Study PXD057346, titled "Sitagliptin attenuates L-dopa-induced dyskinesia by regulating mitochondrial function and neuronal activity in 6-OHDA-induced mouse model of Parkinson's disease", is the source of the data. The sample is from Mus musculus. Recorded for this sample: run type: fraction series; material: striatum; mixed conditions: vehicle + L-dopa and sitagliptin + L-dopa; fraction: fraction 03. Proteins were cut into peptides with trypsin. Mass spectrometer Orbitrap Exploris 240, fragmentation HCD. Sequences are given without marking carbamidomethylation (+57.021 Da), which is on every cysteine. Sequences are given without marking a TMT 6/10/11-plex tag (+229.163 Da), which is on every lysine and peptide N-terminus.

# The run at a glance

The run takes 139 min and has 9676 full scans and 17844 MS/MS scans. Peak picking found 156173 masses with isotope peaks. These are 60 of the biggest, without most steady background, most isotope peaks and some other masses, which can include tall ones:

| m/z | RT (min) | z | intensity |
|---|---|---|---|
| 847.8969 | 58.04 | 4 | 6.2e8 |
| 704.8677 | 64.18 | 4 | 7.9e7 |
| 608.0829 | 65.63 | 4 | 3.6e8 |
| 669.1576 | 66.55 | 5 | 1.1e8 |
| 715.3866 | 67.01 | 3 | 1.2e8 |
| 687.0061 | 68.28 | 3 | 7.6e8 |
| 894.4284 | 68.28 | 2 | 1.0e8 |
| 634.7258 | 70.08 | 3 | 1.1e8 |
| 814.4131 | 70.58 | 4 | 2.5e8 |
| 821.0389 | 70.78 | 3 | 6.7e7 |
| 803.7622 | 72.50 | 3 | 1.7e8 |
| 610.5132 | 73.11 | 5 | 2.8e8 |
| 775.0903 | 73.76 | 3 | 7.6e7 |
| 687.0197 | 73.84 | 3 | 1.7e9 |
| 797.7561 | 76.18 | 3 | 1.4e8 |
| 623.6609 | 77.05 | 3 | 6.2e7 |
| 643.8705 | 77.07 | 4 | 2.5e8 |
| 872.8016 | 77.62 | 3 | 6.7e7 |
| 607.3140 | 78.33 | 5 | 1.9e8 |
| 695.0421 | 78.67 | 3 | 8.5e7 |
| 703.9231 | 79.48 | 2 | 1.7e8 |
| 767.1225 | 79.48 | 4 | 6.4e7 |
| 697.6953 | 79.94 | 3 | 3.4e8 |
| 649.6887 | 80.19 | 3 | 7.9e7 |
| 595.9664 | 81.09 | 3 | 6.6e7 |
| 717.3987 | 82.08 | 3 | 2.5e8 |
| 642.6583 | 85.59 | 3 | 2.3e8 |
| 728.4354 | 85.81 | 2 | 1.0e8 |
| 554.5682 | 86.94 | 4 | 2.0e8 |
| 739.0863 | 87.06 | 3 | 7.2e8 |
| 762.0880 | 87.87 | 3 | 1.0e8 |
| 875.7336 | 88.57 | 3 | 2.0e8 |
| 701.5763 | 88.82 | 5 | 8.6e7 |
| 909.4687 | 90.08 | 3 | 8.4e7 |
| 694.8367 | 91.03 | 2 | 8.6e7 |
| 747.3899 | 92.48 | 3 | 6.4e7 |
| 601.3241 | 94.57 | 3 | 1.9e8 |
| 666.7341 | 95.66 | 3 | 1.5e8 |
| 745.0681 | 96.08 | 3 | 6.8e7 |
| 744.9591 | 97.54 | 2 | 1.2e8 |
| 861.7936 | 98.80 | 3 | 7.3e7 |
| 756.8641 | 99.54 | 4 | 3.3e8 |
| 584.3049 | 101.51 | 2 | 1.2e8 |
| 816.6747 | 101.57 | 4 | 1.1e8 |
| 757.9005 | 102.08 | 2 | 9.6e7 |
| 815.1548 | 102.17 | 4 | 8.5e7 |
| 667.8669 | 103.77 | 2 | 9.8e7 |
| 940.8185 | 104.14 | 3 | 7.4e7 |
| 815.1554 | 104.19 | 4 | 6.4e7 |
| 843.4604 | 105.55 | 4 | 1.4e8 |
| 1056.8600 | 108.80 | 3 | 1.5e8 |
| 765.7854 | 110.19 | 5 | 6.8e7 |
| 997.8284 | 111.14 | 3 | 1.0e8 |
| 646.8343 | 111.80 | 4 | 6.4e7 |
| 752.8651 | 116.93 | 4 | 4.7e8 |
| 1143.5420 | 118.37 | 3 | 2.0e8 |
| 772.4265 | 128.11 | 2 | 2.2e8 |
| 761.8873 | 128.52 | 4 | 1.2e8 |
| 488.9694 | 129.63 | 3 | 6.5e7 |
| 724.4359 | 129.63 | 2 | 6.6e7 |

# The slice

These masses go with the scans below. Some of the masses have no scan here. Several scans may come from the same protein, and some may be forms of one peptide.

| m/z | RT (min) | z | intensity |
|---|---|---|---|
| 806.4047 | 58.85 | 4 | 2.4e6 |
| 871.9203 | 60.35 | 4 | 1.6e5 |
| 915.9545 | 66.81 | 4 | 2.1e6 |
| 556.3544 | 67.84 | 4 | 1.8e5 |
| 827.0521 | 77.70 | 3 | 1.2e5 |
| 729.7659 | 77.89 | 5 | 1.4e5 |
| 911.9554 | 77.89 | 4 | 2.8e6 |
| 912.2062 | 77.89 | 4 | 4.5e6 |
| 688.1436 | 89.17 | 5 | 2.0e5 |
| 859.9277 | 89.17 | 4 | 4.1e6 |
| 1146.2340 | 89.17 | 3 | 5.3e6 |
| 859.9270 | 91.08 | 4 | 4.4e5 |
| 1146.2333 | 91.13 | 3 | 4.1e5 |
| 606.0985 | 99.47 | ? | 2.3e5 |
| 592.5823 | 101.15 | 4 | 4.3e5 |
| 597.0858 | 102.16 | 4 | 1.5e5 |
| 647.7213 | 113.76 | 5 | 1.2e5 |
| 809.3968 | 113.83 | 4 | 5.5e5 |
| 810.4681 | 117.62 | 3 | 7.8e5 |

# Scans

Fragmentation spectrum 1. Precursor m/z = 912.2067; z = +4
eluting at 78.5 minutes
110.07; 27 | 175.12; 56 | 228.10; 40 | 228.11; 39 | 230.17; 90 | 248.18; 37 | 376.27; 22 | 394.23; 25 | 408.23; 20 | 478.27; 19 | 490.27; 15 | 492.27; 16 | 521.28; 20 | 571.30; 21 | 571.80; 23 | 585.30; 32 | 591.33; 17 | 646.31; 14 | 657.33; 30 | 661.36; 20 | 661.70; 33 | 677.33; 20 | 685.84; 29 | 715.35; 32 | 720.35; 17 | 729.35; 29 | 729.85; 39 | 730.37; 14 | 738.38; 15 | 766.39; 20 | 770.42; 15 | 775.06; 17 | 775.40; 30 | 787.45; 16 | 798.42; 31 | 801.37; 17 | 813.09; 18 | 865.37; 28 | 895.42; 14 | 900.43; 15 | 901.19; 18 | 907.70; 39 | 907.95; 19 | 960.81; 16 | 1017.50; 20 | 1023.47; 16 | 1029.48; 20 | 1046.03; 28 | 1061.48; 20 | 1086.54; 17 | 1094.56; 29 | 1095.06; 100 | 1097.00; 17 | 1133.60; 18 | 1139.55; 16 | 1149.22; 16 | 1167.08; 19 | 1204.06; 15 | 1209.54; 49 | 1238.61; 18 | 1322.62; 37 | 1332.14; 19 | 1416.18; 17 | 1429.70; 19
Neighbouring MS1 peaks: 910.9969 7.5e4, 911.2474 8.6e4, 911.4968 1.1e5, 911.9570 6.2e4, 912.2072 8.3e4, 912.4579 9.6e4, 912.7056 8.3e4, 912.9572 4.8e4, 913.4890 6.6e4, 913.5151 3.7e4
Best match: SRSPGTPAGEGSGSPPKWQIGEQEFEALMR as its M+1 isotope, probability 90%
From: Alpha-adducin (Add1, Q9QYC0)
Peak assignments: 175.12 [y1+], 230.17 [whole tag], 408.23 [b6++], 490.27 [y4+], 492.27 [b8++], 585.30 [b10++], 657.33 [b12++], 685.84 [b13++], 720.35 [b14-H2O++], 729.35 [b14++], 729.85 [b14++ isotope], 775.06 [b19+++], 775.40 [b19+++ isotope], 798.42 [b6-NH3+], 895.42 [y7+], 907.70 [prec-NH3++++], 907.95 [prec-NH3++++ isotope], 1023.47 [y8+], 1046.03 [y15++], 1094.56 [y16++], 1095.06 [y16++ isotope], 1209.54 [y10+], 1238.61 [y20++], 1322.62 [y11+]

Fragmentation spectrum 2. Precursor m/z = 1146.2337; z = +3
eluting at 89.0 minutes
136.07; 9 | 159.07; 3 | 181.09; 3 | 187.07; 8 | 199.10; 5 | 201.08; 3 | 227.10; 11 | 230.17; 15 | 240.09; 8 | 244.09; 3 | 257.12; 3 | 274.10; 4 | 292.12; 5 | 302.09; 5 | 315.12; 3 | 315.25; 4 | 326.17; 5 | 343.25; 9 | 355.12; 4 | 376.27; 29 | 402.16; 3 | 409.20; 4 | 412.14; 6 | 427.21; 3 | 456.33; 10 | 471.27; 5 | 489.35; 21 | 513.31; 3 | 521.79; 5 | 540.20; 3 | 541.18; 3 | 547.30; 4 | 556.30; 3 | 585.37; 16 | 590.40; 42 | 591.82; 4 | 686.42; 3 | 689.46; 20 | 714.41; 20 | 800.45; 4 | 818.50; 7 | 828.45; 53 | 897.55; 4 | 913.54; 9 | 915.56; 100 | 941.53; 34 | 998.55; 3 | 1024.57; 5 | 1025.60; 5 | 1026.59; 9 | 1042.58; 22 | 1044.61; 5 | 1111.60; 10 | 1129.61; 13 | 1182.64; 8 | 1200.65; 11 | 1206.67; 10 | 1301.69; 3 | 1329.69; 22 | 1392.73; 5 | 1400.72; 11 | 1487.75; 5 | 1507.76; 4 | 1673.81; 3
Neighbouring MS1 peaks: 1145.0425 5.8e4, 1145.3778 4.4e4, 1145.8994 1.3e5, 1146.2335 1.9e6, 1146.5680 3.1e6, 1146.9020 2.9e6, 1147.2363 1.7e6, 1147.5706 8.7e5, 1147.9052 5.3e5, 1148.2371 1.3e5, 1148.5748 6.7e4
Best match: ILEENITSAEASGEQQDGEYQPEVTLK, probability 99%
From: SRSF protein kinase 2 (Srpk2, A0A0R4J124)
Peak assignments: 136.07 [Imm-Y], 159.07 [int. SA], 187.07 [int. GE], 199.10 [int. PE-CO], 201.08 [int. AE], 227.10 [int. PE], 230.17 [whole tag], 244.09 [int. EN], 257.12 [int. QQ], 274.10 [int. SGE], 292.12 [int. YQ], 302.09 [int. DGE], 315.12 [int. GEQ], 315.25 [a1+], 326.17 [int. PEV], 343.25 [b1+], 376.27 [y1+], 402.16 [int. SGEQ], 427.21 [int. PEVT], 456.33 [b2+], 489.35 [y2+], 513.31 [y7-H2O++], 585.37 [b3+], 590.40 [y3+], 686.42 [a4+], 689.46 [y4+], 714.41 [b4+], 818.50 [y5+], 828.45 [b5+], 897.55 [y6-H2O+], 913.54 [a6+], 915.56 [y6+], 941.53 [b6+], 1024.57 [b7-H2O+], 1025.60 [y7-H2O+], 1026.59 [y7-NH3+], 1042.58 [b7+], 1111.60 [b8-H2O+], 1129.61 [b8+], 1182.64 [b9-H2O+], 1200.65 [b9+], 1206.67 [y8+], 1301.69 [a10+], 1329.69 [b10+], 1392.73 [y10+], 1400.72 [b11+], 1487.75 [b12+], 1507.76 [y11+], 1673.81 [b14+]

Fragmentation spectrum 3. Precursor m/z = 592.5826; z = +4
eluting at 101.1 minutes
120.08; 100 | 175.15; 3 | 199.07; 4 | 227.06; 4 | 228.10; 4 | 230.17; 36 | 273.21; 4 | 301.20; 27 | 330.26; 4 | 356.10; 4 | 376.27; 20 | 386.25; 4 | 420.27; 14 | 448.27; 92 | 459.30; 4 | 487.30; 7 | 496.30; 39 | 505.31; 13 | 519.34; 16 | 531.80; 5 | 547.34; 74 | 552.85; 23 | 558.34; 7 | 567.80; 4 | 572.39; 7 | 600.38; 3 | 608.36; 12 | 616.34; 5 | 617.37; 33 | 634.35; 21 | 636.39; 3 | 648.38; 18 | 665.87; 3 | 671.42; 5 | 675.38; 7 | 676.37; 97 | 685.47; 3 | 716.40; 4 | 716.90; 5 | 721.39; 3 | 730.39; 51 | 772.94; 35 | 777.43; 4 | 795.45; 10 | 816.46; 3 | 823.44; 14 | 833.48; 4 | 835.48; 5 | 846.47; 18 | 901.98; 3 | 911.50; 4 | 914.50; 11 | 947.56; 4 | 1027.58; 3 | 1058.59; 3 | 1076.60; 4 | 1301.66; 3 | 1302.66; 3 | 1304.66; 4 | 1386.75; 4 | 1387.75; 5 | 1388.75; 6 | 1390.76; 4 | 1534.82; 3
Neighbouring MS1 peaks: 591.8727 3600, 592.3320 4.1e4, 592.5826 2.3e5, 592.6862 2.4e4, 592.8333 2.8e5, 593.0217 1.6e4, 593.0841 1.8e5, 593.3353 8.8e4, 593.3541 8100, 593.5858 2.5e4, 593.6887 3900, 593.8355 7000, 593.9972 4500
Best match: AFVEFLTD(-h2o)EIKEEK, probability 70%; alternatively AFVEFLT(-h2o)DEIKEEK, probability 10%; alternatively AFVEFLTDE(-h2o)IKEEK, probability 10%
From: Complement component 1 Q subcomponent-binding protein, mitochondrial (C1qbp, O35658)
Peak assignments, assuming the first: 120.08 [Imm-F], 199.07 [int. TD(-h2o)], 227.06 [int. D(-h2o)E], 230.17 [whole tag], 273.21 [a1+], 301.20 [b1+], 376.27 [y1+], 420.27 [a2+], 448.27 [b2+], 487.30 [y2-H2O+], 496.30 [y4++], 505.31 [y2+], 519.34 [a3+], 547.34 [b3+], 552.85 [y5++], 600.38 [int. EIK], 608.36 [y6-H2O++], 616.34 [y3-H2O+], 617.37 [y6++], 634.35 [y3+], 648.38 [a4+], 665.87 [y7++], 676.37 [b4+], 716.40 [y8++], 716.90 [y8++ isotope], 772.94 [y9++], 795.45 [a5+], 823.44 [b5+], 846.47 [y10++], 901.98 [y11-H2O++]

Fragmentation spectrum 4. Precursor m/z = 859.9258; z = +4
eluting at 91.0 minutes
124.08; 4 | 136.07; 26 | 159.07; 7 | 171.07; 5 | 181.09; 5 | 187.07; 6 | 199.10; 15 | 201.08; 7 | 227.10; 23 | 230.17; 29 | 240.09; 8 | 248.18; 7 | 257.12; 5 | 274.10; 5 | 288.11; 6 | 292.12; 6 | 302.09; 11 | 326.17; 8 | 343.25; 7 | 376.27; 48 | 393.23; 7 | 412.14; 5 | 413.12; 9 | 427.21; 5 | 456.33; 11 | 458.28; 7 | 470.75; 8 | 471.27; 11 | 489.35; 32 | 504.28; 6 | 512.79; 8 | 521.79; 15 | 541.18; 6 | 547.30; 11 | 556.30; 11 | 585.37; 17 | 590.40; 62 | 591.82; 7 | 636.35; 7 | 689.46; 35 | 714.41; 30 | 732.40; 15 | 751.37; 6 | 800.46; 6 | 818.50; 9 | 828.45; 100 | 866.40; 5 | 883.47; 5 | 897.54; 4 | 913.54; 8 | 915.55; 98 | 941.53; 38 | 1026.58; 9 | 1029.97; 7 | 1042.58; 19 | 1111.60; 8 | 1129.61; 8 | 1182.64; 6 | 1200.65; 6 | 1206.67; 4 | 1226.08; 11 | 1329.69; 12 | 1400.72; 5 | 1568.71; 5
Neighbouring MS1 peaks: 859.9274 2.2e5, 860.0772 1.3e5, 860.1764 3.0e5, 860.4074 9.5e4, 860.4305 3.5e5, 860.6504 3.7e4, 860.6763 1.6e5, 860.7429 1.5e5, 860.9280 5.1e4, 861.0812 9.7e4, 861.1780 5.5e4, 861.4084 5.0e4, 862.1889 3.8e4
The same neutral mass as scan 2, in a different charge state, but 2 min later. Shared peaks include scan 2's b11+, y1+, y2+, y3+, y4+, y5+, y6+ and y8+.
Best match: ILEENITSAEASGEQQDGEYQPEVTLK, probability 99%
From: SRSF protein kinase 2 (Srpk2, A0A0R4J124)
Peak assignments: 136.07 [Imm-Y], 159.07 [int. SA], 187.07 [int. GE], 199.10 [int. PE-CO], 201.08 [int. AE], 227.10 [int. PE], 230.17 [whole tag], 257.12 [int. QQ], 274.10 [int. SGE], 288.11 [int. SAE], 292.12 [int. YQ], 302.09 [int. DGE], 326.17 [int. PEV], 343.25 [b1+], 376.27 [y1+], 427.21 [int. PEVT], 456.33 [b2+], 458.28 [y6++], 489.35 [y2+], 585.37 [b3+], 590.40 [y3+], 689.46 [y4+], 714.41 [b4+], 800.46 [a5+], 818.50 [y5+], 828.45 [b5+], 897.54 [y6-H2O+], 913.54 [a6+], 915.55 [y6+], 941.53 [b6+], 1026.58 [y7-NH3+], 1042.58 [b7+], 1111.60 [b8-H2O+], 1129.61 [b8+], 1182.64 [b9-H2O+], 1200.65 [b9+], 1206.67 [y8+], 1329.69 [b10+], 1400.72 [b11+]

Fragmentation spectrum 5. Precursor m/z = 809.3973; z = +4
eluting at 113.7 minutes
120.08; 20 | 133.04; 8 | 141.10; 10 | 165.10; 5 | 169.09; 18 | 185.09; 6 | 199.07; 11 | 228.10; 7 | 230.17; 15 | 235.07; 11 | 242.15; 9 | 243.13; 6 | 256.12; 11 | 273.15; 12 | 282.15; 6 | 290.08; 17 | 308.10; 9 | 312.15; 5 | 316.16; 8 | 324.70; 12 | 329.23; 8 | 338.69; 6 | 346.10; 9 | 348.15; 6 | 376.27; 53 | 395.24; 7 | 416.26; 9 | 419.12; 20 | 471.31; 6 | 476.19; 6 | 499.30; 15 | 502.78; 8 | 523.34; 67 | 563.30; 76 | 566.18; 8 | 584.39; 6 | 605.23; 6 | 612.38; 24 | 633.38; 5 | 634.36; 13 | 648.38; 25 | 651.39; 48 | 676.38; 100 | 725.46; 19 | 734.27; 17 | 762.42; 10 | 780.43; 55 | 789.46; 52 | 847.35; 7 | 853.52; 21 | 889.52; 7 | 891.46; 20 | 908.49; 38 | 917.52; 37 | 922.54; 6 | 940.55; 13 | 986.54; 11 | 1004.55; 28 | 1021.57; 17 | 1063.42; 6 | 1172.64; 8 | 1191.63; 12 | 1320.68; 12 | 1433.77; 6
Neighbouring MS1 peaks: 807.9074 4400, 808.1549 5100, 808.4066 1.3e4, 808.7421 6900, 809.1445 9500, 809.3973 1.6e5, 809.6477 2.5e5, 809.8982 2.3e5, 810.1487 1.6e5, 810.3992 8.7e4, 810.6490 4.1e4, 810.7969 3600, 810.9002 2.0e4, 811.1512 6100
Best match: VSM(ox)ILQSPAFCEELESM(ox)IQEQFK, probability 99%
From: Alpha-adducin (Add1, Q9QYC0)
Peak assignments: 120.08 [Imm-F], 133.04 [Imm-C(cam)], 141.10 [int. PA-CO], 169.09 [int. PA], 185.09 [int. SP], 230.17 [whole tag], 235.07 [int. SM(ox)], 242.15 [int. LQ], 243.13 [int. EL], 256.12 [int. SPA], 290.08 [int. CE], 308.10 [int. FC], 316.16 [int. PAF], 329.23 [b1+], 348.15 [int. SM(ox)I], 376.27 [y1+], 416.26 [b2+], 419.12 [int. CEE], 476.19 [int. PAFC], 499.30 [b3-CH4SO+], 502.78 [y6-NH3++], 523.34 [y2+], 563.30 [b3+], 566.18 [int. FCEE], 605.23 [int. PAFCE], 612.38 [b4-CH4SO+], 633.38 [y3-H2O+], 634.36 [y3-NH3+], 648.38 [a4+], 651.39 [y3+], 676.38 [b4+], 725.46 [b5-CH4SO+], 734.27 [int. PAFCEE], 762.42 [y4-H2O+], 780.43 [y4+], 789.46 [b5+], 853.52 [b6-CH4SO+], 889.52 [a6+], 891.46 [y5-NH3+], 908.49 [y5+], 917.52 [b6+], 940.55 [b7-CH4SO+], 986.54 [b7-H2O+], 1004.55 [b7+], 1021.57 [y6+], 1172.64 [b9+], 1191.63 [y8-CH4SO+], 1320.68 [y9-CH4SO+], 1433.77 [y10-CH4SO+]

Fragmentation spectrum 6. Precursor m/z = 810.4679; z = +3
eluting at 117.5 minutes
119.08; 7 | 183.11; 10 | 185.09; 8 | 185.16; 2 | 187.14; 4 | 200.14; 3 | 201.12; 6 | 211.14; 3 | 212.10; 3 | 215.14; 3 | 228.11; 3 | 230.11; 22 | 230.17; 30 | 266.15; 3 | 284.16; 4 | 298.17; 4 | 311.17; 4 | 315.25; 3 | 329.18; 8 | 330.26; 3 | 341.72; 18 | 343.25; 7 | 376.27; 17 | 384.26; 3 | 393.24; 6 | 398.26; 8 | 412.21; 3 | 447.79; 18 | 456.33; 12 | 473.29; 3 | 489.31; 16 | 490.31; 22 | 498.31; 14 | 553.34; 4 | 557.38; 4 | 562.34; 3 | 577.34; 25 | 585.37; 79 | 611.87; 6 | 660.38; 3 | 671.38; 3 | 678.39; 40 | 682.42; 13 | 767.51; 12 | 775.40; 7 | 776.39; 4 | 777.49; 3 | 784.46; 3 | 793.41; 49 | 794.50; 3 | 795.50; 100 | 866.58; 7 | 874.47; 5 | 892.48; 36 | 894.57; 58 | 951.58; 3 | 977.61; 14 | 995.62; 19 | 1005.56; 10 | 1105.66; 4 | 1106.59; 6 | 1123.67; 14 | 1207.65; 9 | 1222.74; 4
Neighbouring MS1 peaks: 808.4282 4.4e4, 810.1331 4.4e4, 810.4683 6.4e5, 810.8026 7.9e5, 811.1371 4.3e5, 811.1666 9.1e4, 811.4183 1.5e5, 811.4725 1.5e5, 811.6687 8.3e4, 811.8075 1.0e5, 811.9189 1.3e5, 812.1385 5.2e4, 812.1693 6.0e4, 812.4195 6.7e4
Best match: LLEPLVTQVTTLVNTSNK as its M+1 isotope, probability 90%
Peak assignments: 183.11 [int. VT-H2O], 187.14 [int. TL-CO], 201.12 [int. VT], 211.14 [int. PL], 212.10 [int. TQ-H2O], 215.14 [int. TL], 230.11 [int. TQ], 230.17 [whole tag], 311.17 [int. VTQ-H2O], 315.25 [a1+], 329.18 [int. VTQ], 343.25 [b1+], 376.27 [y1+], 456.33 [b2+], 473.29 [y2-NH3+], 490.31 [y2+], 557.38 [a3+], 577.34 [y3+], 585.37 [b3+], 660.38 [y4-H2O+], 678.39 [y4+], 682.42 [b4+], 767.51 [a5+], 775.40 [y5-NH3+], 777.49 [b5-H2O+], 795.50 [b5+], 866.58 [a6+], 874.47 [y6-NH3+], 894.57 [b6+], 977.61 [b7-H2O+], 995.62 [b7+], 1105.66 [b8-H2O+], 1123.67 [b8+], 1222.74 [b9+]

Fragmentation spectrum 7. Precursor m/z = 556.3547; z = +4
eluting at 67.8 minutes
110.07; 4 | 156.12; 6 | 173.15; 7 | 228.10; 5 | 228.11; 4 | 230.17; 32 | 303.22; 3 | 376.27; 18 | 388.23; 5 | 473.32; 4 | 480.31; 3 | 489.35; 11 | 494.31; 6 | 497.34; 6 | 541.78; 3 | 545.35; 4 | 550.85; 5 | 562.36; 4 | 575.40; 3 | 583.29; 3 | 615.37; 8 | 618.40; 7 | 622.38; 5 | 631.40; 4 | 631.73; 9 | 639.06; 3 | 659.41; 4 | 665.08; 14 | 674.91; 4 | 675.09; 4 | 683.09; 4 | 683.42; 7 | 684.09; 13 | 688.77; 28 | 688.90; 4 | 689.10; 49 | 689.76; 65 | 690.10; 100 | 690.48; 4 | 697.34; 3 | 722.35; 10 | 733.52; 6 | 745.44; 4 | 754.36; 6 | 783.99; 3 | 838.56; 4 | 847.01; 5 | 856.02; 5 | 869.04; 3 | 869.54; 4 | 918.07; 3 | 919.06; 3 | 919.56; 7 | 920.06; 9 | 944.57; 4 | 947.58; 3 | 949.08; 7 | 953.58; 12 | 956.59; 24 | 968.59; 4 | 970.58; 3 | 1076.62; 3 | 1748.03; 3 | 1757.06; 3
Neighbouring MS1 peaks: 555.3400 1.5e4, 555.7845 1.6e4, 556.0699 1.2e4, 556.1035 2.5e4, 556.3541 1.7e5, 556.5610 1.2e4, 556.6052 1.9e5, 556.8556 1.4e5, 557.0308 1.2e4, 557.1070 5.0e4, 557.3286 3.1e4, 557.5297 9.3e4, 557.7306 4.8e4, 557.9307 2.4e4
Best match: TGLKELEFLKK, probability 90%
From: Serine/threonine-protein kinase PRP4 homolog (Prp4k, Q61136)
Peak assignments: 230.17 [whole tag], 303.22 [a1+], 376.27 [y1+], 388.23 [b2+], 473.32 [a3+], 494.31 [b5++], 497.34 [y4++], 550.85 [b6++], 615.37 [b7++], 618.40 [y6++], 631.40 [y10+++], 688.90 [b8++], 733.52 [y2+], 745.44 [b9++], 970.58 [b5-NH3+]

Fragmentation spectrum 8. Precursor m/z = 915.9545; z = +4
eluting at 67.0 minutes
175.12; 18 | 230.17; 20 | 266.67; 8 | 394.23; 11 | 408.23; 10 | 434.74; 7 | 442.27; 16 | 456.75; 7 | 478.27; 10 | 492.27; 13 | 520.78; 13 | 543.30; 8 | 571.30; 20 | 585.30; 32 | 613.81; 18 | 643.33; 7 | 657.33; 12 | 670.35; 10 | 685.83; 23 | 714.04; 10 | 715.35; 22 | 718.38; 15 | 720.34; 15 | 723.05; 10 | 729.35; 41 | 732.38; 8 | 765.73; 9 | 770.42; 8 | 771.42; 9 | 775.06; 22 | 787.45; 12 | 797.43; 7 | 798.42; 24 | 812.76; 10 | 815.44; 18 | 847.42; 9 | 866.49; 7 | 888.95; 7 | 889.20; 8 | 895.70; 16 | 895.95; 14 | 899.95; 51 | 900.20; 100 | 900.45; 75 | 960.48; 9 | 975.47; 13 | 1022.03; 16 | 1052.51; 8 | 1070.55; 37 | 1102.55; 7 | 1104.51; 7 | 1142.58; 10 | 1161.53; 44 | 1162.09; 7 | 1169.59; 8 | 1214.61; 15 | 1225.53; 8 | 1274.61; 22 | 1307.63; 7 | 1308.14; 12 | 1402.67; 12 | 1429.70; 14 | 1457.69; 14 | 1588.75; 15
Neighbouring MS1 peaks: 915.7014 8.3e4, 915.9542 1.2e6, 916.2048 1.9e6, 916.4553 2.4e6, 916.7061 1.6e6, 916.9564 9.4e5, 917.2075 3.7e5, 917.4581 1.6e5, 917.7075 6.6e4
Best match: SRSPGTPAGEGSGSPPKWQIGEQEFEALM(ox)R, probability 99%
From: Alpha-adducin (Add1, Q9QYC0)
Peak assignments: 175.12 [y1+], 230.17 [whole tag], 408.23 [b6++], 442.27 [y4-CH4SO+], 456.75 [b7++], 492.27 [b8++], 520.78 [b9++], 543.30 [b3-NH3+], 585.30 [b10++], 613.81 [b11++], 657.33 [b12++], 670.35 [b17+++], 685.83 [b13++], 718.38 [y6-CH4SO+], 720.34 [b14-H2O++], 729.35 [b14++], 732.38 [b18+++], 775.06 [b19+++], 787.45 [a6+], 797.43 [b6-H2O+], 798.42 [b6-NH3+], 812.76 [b20+++], 815.44 [b6+], 847.42 [y7-CH4SO+], 866.49 [int. PPKWQ], 899.95 [prec-CH4SO++++], 900.20 [prec-CH4SO++++ isotope], 900.45 [prec-CH4SO++++ 2nd isotope], 960.48 [b24+++], 975.47 [y8-CH4SO+], 1052.51 [b26+++], 1070.55 [y16-CH4SO++], 1102.55 [y16++], 1104.51 [y9-CH4SO+], 1161.53 [y10-CH4SO+], 1162.09 [b19++], 1169.59 [b10+], 1225.53 [y10+], 1274.61 [y11-CH4SO+], 1402.67 [y12-CH4SO+], 1429.70 [a14+], 1457.69 [b14+], 1588.75 [y13-CH4SO+]

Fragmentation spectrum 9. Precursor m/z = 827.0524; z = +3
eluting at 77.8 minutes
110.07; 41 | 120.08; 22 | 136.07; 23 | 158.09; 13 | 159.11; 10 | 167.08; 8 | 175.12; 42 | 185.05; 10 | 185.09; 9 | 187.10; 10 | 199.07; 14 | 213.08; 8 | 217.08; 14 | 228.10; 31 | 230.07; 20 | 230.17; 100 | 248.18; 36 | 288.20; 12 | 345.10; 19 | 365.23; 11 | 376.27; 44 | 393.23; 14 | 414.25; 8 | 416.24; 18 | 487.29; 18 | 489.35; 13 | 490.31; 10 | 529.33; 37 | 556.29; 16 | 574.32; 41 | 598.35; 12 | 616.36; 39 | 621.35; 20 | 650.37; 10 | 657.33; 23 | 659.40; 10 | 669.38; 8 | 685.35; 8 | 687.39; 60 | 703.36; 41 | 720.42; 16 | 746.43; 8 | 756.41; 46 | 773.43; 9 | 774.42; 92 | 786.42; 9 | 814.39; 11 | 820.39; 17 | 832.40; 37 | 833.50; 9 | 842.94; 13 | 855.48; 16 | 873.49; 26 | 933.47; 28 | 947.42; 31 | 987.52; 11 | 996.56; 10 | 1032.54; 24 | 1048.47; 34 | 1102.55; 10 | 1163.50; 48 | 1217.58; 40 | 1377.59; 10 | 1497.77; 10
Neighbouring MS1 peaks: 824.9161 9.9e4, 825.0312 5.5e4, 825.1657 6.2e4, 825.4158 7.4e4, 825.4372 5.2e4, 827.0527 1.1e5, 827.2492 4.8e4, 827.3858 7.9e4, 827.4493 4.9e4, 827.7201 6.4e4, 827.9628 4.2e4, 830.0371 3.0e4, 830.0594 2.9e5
Best match: WLSASVNDDVDTDEESAQLR, probability 99%
From: DNA helicase B (Helb, Q6NVF4)
Peak assignments: 158.09 [y1-NH3+], 159.11 [int. SV-CO], 175.12 [y1+], 187.10 [int. SV], 199.07 [int. DT-H2O], 217.08 [int. DT], 230.07 [int. ND], 230.17 [whole tag], 288.20 [y2+], 345.10 [int. NDD], 416.24 [b1+], 487.29 [y4+], 529.33 [b2+], 574.32 [y5+], 598.35 [b3-H2O+], 616.36 [b3+], 659.40 [a4+], 669.38 [b4-H2O+], 685.35 [y6-H2O+], 687.39 [b4+], 703.36 [y6+], 746.43 [a5+], 756.41 [b5-H2O+], 774.42 [b5+], 814.39 [y7-H2O+], 832.40 [y7+], 855.48 [b6-H2O+], 873.49 [b6+], 947.42 [y8+], 987.52 [b7+], 1048.47 [y9+], 1102.55 [b8+], 1163.50 [y10+], 1217.58 [b9+], 1377.59 [y12+]

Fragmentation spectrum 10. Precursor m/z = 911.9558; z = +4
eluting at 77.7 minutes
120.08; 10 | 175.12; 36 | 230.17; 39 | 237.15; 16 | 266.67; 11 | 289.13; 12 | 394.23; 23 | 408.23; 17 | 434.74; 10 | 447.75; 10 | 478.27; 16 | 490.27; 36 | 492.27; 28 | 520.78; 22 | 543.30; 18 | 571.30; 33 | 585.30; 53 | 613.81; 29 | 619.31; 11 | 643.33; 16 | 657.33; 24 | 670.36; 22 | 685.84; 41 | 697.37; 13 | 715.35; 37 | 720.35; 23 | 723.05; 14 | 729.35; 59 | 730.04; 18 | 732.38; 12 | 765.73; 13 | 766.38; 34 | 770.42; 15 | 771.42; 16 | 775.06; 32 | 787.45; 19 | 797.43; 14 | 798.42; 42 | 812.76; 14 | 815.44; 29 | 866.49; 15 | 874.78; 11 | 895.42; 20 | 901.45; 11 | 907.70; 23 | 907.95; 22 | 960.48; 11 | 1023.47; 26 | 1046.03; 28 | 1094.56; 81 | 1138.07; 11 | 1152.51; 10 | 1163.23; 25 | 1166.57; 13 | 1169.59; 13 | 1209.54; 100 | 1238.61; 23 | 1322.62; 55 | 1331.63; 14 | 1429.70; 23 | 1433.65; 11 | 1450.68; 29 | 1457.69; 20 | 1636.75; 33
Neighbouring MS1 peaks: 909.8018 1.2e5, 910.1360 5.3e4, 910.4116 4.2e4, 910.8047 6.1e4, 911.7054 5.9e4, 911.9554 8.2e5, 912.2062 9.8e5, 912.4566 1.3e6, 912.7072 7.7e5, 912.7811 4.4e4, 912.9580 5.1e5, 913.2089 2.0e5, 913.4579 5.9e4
Compared with scan 8, this peptide measures about 15.99 Da lighter. Shared peaks include that scan's b14+, b14++, b17+++, b18+++, b19+++, b20+++, b24+++ and y1+. Moved by the same mass, divided by the ion's charge: that scan's y10+ to 1209.54, y16++ to 1094.56.
Best match: SRSPGTPAGEGSGSPPKWQIGEQEFEALMR, probability 99%
From: Alpha-adducin (Add1, Q9QYC0)
Peak assignments: 120.08 [Imm-F], 175.12 [y1+], 230.17 [whole tag], 237.15 [b2++], 289.13 [y2-NH3+], 408.23 [b6++], 447.75 [b7-H2O++], 490.27 [y4+], 492.27 [b8++], 520.78 [b9++], 543.30 [b3-NH3+], 585.30 [b10++], 613.81 [b11++], 619.31 [y5+], 657.33 [b12++], 670.36 [b17+++], 685.84 [b13++], 697.37 [b5-NH3+], 720.35 [b14-H2O++], 729.35 [b14++], 730.04 [y16+++], 732.38 [b18+++], 766.38 [y6+], 775.06 [b19+++], 787.45 [a6+], 797.43 [b6-H2O+], 798.42 [b6-NH3+], 812.76 [b20+++], 815.44 [b6+], 866.49 [int. PPKWQ], 874.78 [b22+++], 895.42 [y7+], 907.70 [prec-NH3++++], 907.95 [prec-NH3++++ isotope], 960.48 [b24+++], 1023.47 [y8+], 1046.03 [y15++], 1094.56 [y16++], 1138.07 [y17++], 1152.51 [y9+], 1166.57 [y18++], 1169.59 [b10+], 1209.54 [y10+], 1238.61 [y20++], 1322.62 [y11+], 1331.63 [y22++], 1429.70 [a14+], 1433.65 [y12-NH3+], 1450.68 [y12+], 1457.69 [b14+], 1636.75 [y13+]

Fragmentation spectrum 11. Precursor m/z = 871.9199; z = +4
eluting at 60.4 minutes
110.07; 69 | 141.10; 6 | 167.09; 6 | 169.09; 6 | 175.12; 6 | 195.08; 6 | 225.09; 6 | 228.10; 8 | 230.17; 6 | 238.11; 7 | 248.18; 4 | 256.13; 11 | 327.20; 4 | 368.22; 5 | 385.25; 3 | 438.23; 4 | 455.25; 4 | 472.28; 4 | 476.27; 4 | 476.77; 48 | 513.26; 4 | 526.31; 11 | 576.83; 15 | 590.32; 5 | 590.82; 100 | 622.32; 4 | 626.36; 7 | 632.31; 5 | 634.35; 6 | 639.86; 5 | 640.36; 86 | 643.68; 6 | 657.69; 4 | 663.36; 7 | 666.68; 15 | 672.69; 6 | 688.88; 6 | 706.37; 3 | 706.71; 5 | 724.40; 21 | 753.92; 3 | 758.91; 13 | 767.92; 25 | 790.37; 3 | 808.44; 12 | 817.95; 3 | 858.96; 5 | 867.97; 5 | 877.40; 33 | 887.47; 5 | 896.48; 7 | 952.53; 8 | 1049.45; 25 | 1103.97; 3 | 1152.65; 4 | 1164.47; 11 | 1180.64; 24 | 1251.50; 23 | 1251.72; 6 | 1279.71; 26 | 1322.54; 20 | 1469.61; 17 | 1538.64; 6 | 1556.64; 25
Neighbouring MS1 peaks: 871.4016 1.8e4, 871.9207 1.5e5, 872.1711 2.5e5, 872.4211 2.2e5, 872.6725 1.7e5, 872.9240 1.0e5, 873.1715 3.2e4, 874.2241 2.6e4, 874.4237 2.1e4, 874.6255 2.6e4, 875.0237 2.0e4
Best match: KYSDVEVPASVTGHSFASDGDSGTCSPLR, probability 99%
From: Alpha-adducin (Add1, Q9QYC0)
Peak assignments: 110.07 [Imm-H], 141.10 [int. PA-CO], 167.09 [int. GH-CO], 169.09 [int. PA], 175.12 [y1+], 195.08 [int. GH], 225.09 [int. HS], 230.17 [whole tag], 238.11 [int. PAS-H2O], 256.13 [int. PAS], 368.22 [y3-NH3+], 385.25 [y3+], 455.25 [y4-NH3+], 472.28 [y4+], 476.77 [b4++], 513.26 [int. PASVTG], 526.31 [b5++], 590.82 [b6++], 632.31 [y5+], 640.36 [b7++], 643.68 [b14+++], 672.69 [b15+++], 688.88 [b8++], 724.40 [b9++], 758.91 [b10-H2O++], 767.92 [b10++], 790.37 [y7+], 808.44 [b11-H2O++], 858.96 [b12-H2O++], 867.97 [b12++], 877.40 [y8+], 887.47 [b13-H2O++], 896.48 [b13++], 952.53 [b4+], 1049.45 [y10+], 1152.65 [a6+], 1164.47 [y11+], 1180.64 [b6+], 1251.50 [y12+], 1251.72 [a7+], 1279.71 [b7+], 1322.54 [y13+], 1469.61 [y14+], 1538.64 [y15-H2O+], 1556.64 [y15+]

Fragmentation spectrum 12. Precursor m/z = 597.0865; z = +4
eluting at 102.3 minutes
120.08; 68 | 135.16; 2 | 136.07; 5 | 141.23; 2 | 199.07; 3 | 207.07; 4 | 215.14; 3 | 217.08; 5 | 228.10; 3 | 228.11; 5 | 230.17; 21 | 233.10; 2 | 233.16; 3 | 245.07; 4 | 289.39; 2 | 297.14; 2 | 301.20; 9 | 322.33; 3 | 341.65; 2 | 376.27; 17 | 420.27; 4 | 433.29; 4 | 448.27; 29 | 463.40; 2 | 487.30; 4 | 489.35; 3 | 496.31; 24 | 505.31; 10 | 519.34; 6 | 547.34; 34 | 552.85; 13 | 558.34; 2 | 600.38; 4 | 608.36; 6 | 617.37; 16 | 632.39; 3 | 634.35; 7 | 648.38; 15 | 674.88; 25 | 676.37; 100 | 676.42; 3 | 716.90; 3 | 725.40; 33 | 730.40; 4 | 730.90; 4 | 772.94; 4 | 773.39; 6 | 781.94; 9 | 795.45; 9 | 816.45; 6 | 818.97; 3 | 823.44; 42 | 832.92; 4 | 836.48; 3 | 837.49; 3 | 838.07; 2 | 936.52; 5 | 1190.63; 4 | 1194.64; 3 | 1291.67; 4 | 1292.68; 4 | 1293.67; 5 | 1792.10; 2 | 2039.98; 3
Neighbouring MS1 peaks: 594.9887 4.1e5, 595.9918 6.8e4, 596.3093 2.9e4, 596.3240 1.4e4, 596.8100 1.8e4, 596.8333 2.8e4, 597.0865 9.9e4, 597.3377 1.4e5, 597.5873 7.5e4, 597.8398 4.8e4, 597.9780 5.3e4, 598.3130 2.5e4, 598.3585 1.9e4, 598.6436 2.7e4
Best match: AFVEFLTDEIKEEK, probability 99%
From: Complement component 1 Q subcomponent-binding protein, mitochondrial (C1qbp, O35658)
Peak assignments: 120.08 [Imm-F], 199.07 [int. TD-H2O], 215.14 [int. LT], 217.08 [int. TD], 230.17 [whole tag], 245.07 [int. DE], 301.20 [b1+], 376.27 [y1+], 420.27 [a2+], 448.27 [b2+], 487.30 [y2-H2O+], 496.31 [y4++], 505.31 [y2+], 519.34 [a3+], 547.34 [b3+], 552.85 [y5++], 600.38 [int. EIK], 608.36 [y6-H2O++], 617.37 [y6++], 634.35 [y3+], 648.38 [a4+], 674.88 [y7++], 676.37 [b4+], 725.40 [y8++], 772.94 [y9-H2O++], 781.94 [y9++], 795.45 [a5+], 823.44 [b5+], 936.52 [b6+]

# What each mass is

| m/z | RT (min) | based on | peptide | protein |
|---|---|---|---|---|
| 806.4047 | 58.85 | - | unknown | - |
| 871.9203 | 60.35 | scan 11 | KYSDVEVPASVTGHSFASDGDSGTCSPLR | Add1 |
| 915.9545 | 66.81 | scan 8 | SRSPGTPAGEGSGSPPKWQIGEQEFEALM(ox)R | Add1 |
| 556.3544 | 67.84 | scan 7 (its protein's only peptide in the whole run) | TGLKELEFLKK | Prp4k (rests on one peptide) |
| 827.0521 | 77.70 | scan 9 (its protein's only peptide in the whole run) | WLSASVNDDVDTDEESAQLR | Helb (rests on one peptide) |
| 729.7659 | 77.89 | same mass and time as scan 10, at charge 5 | SRSPGTPAGEGSGSPPKWQIGEQEFEALMR | Add1 |
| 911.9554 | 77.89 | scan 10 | SRSPGTPAGEGSGSPPKWQIGEQEFEALMR | Add1 |
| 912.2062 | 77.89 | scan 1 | SRSPGTPAGEGSGSPPKWQIGEQEFEALMR as its M+1 isotope | Add1 |
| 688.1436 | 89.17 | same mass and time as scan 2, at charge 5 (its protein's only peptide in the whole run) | ILEENITSAEASGEQQDGEYQPEVTLK | Srpk2 (rests on one peptide) |
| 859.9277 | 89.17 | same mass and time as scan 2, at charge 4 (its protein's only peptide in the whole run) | ILEENITSAEASGEQQDGEYQPEVTLK | Srpk2 (rests on one peptide) |
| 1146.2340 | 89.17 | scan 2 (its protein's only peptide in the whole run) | ILEENITSAEASGEQQDGEYQPEVTLK | Srpk2 (rests on one peptide) |
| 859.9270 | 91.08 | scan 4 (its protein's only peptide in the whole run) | ILEENITSAEASGEQQDGEYQPEVTLK | Srpk2 (rests on one peptide) |
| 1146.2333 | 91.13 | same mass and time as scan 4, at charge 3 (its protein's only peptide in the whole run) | ILEENITSAEASGEQQDGEYQPEVTLK | Srpk2 (rests on one peptide) |
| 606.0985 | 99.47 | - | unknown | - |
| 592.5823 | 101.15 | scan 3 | AFVEFLTD(-h2o)EIKEEK (site uncertain) | C1qbp |
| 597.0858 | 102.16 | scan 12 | AFVEFLTDEIKEEK | C1qbp |
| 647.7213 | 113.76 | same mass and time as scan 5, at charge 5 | VSM(ox)ILQSPAFCEELESM(ox)IQEQFK | Add1 |
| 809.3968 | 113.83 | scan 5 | VSM(ox)ILQSPAFCEELESM(ox)IQEQFK | Add1 |
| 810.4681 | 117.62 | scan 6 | LLEPLVTQVTTLVNTSNK as its M+1 isotope | - |

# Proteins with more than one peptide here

- Scans 1, 5, 8, 10 and 11: 3 peptides of Alpha-adducin (Add1, Q9QYC0). These scans cover residues 58-80, 353-382 and 406-434 of its 735 residues.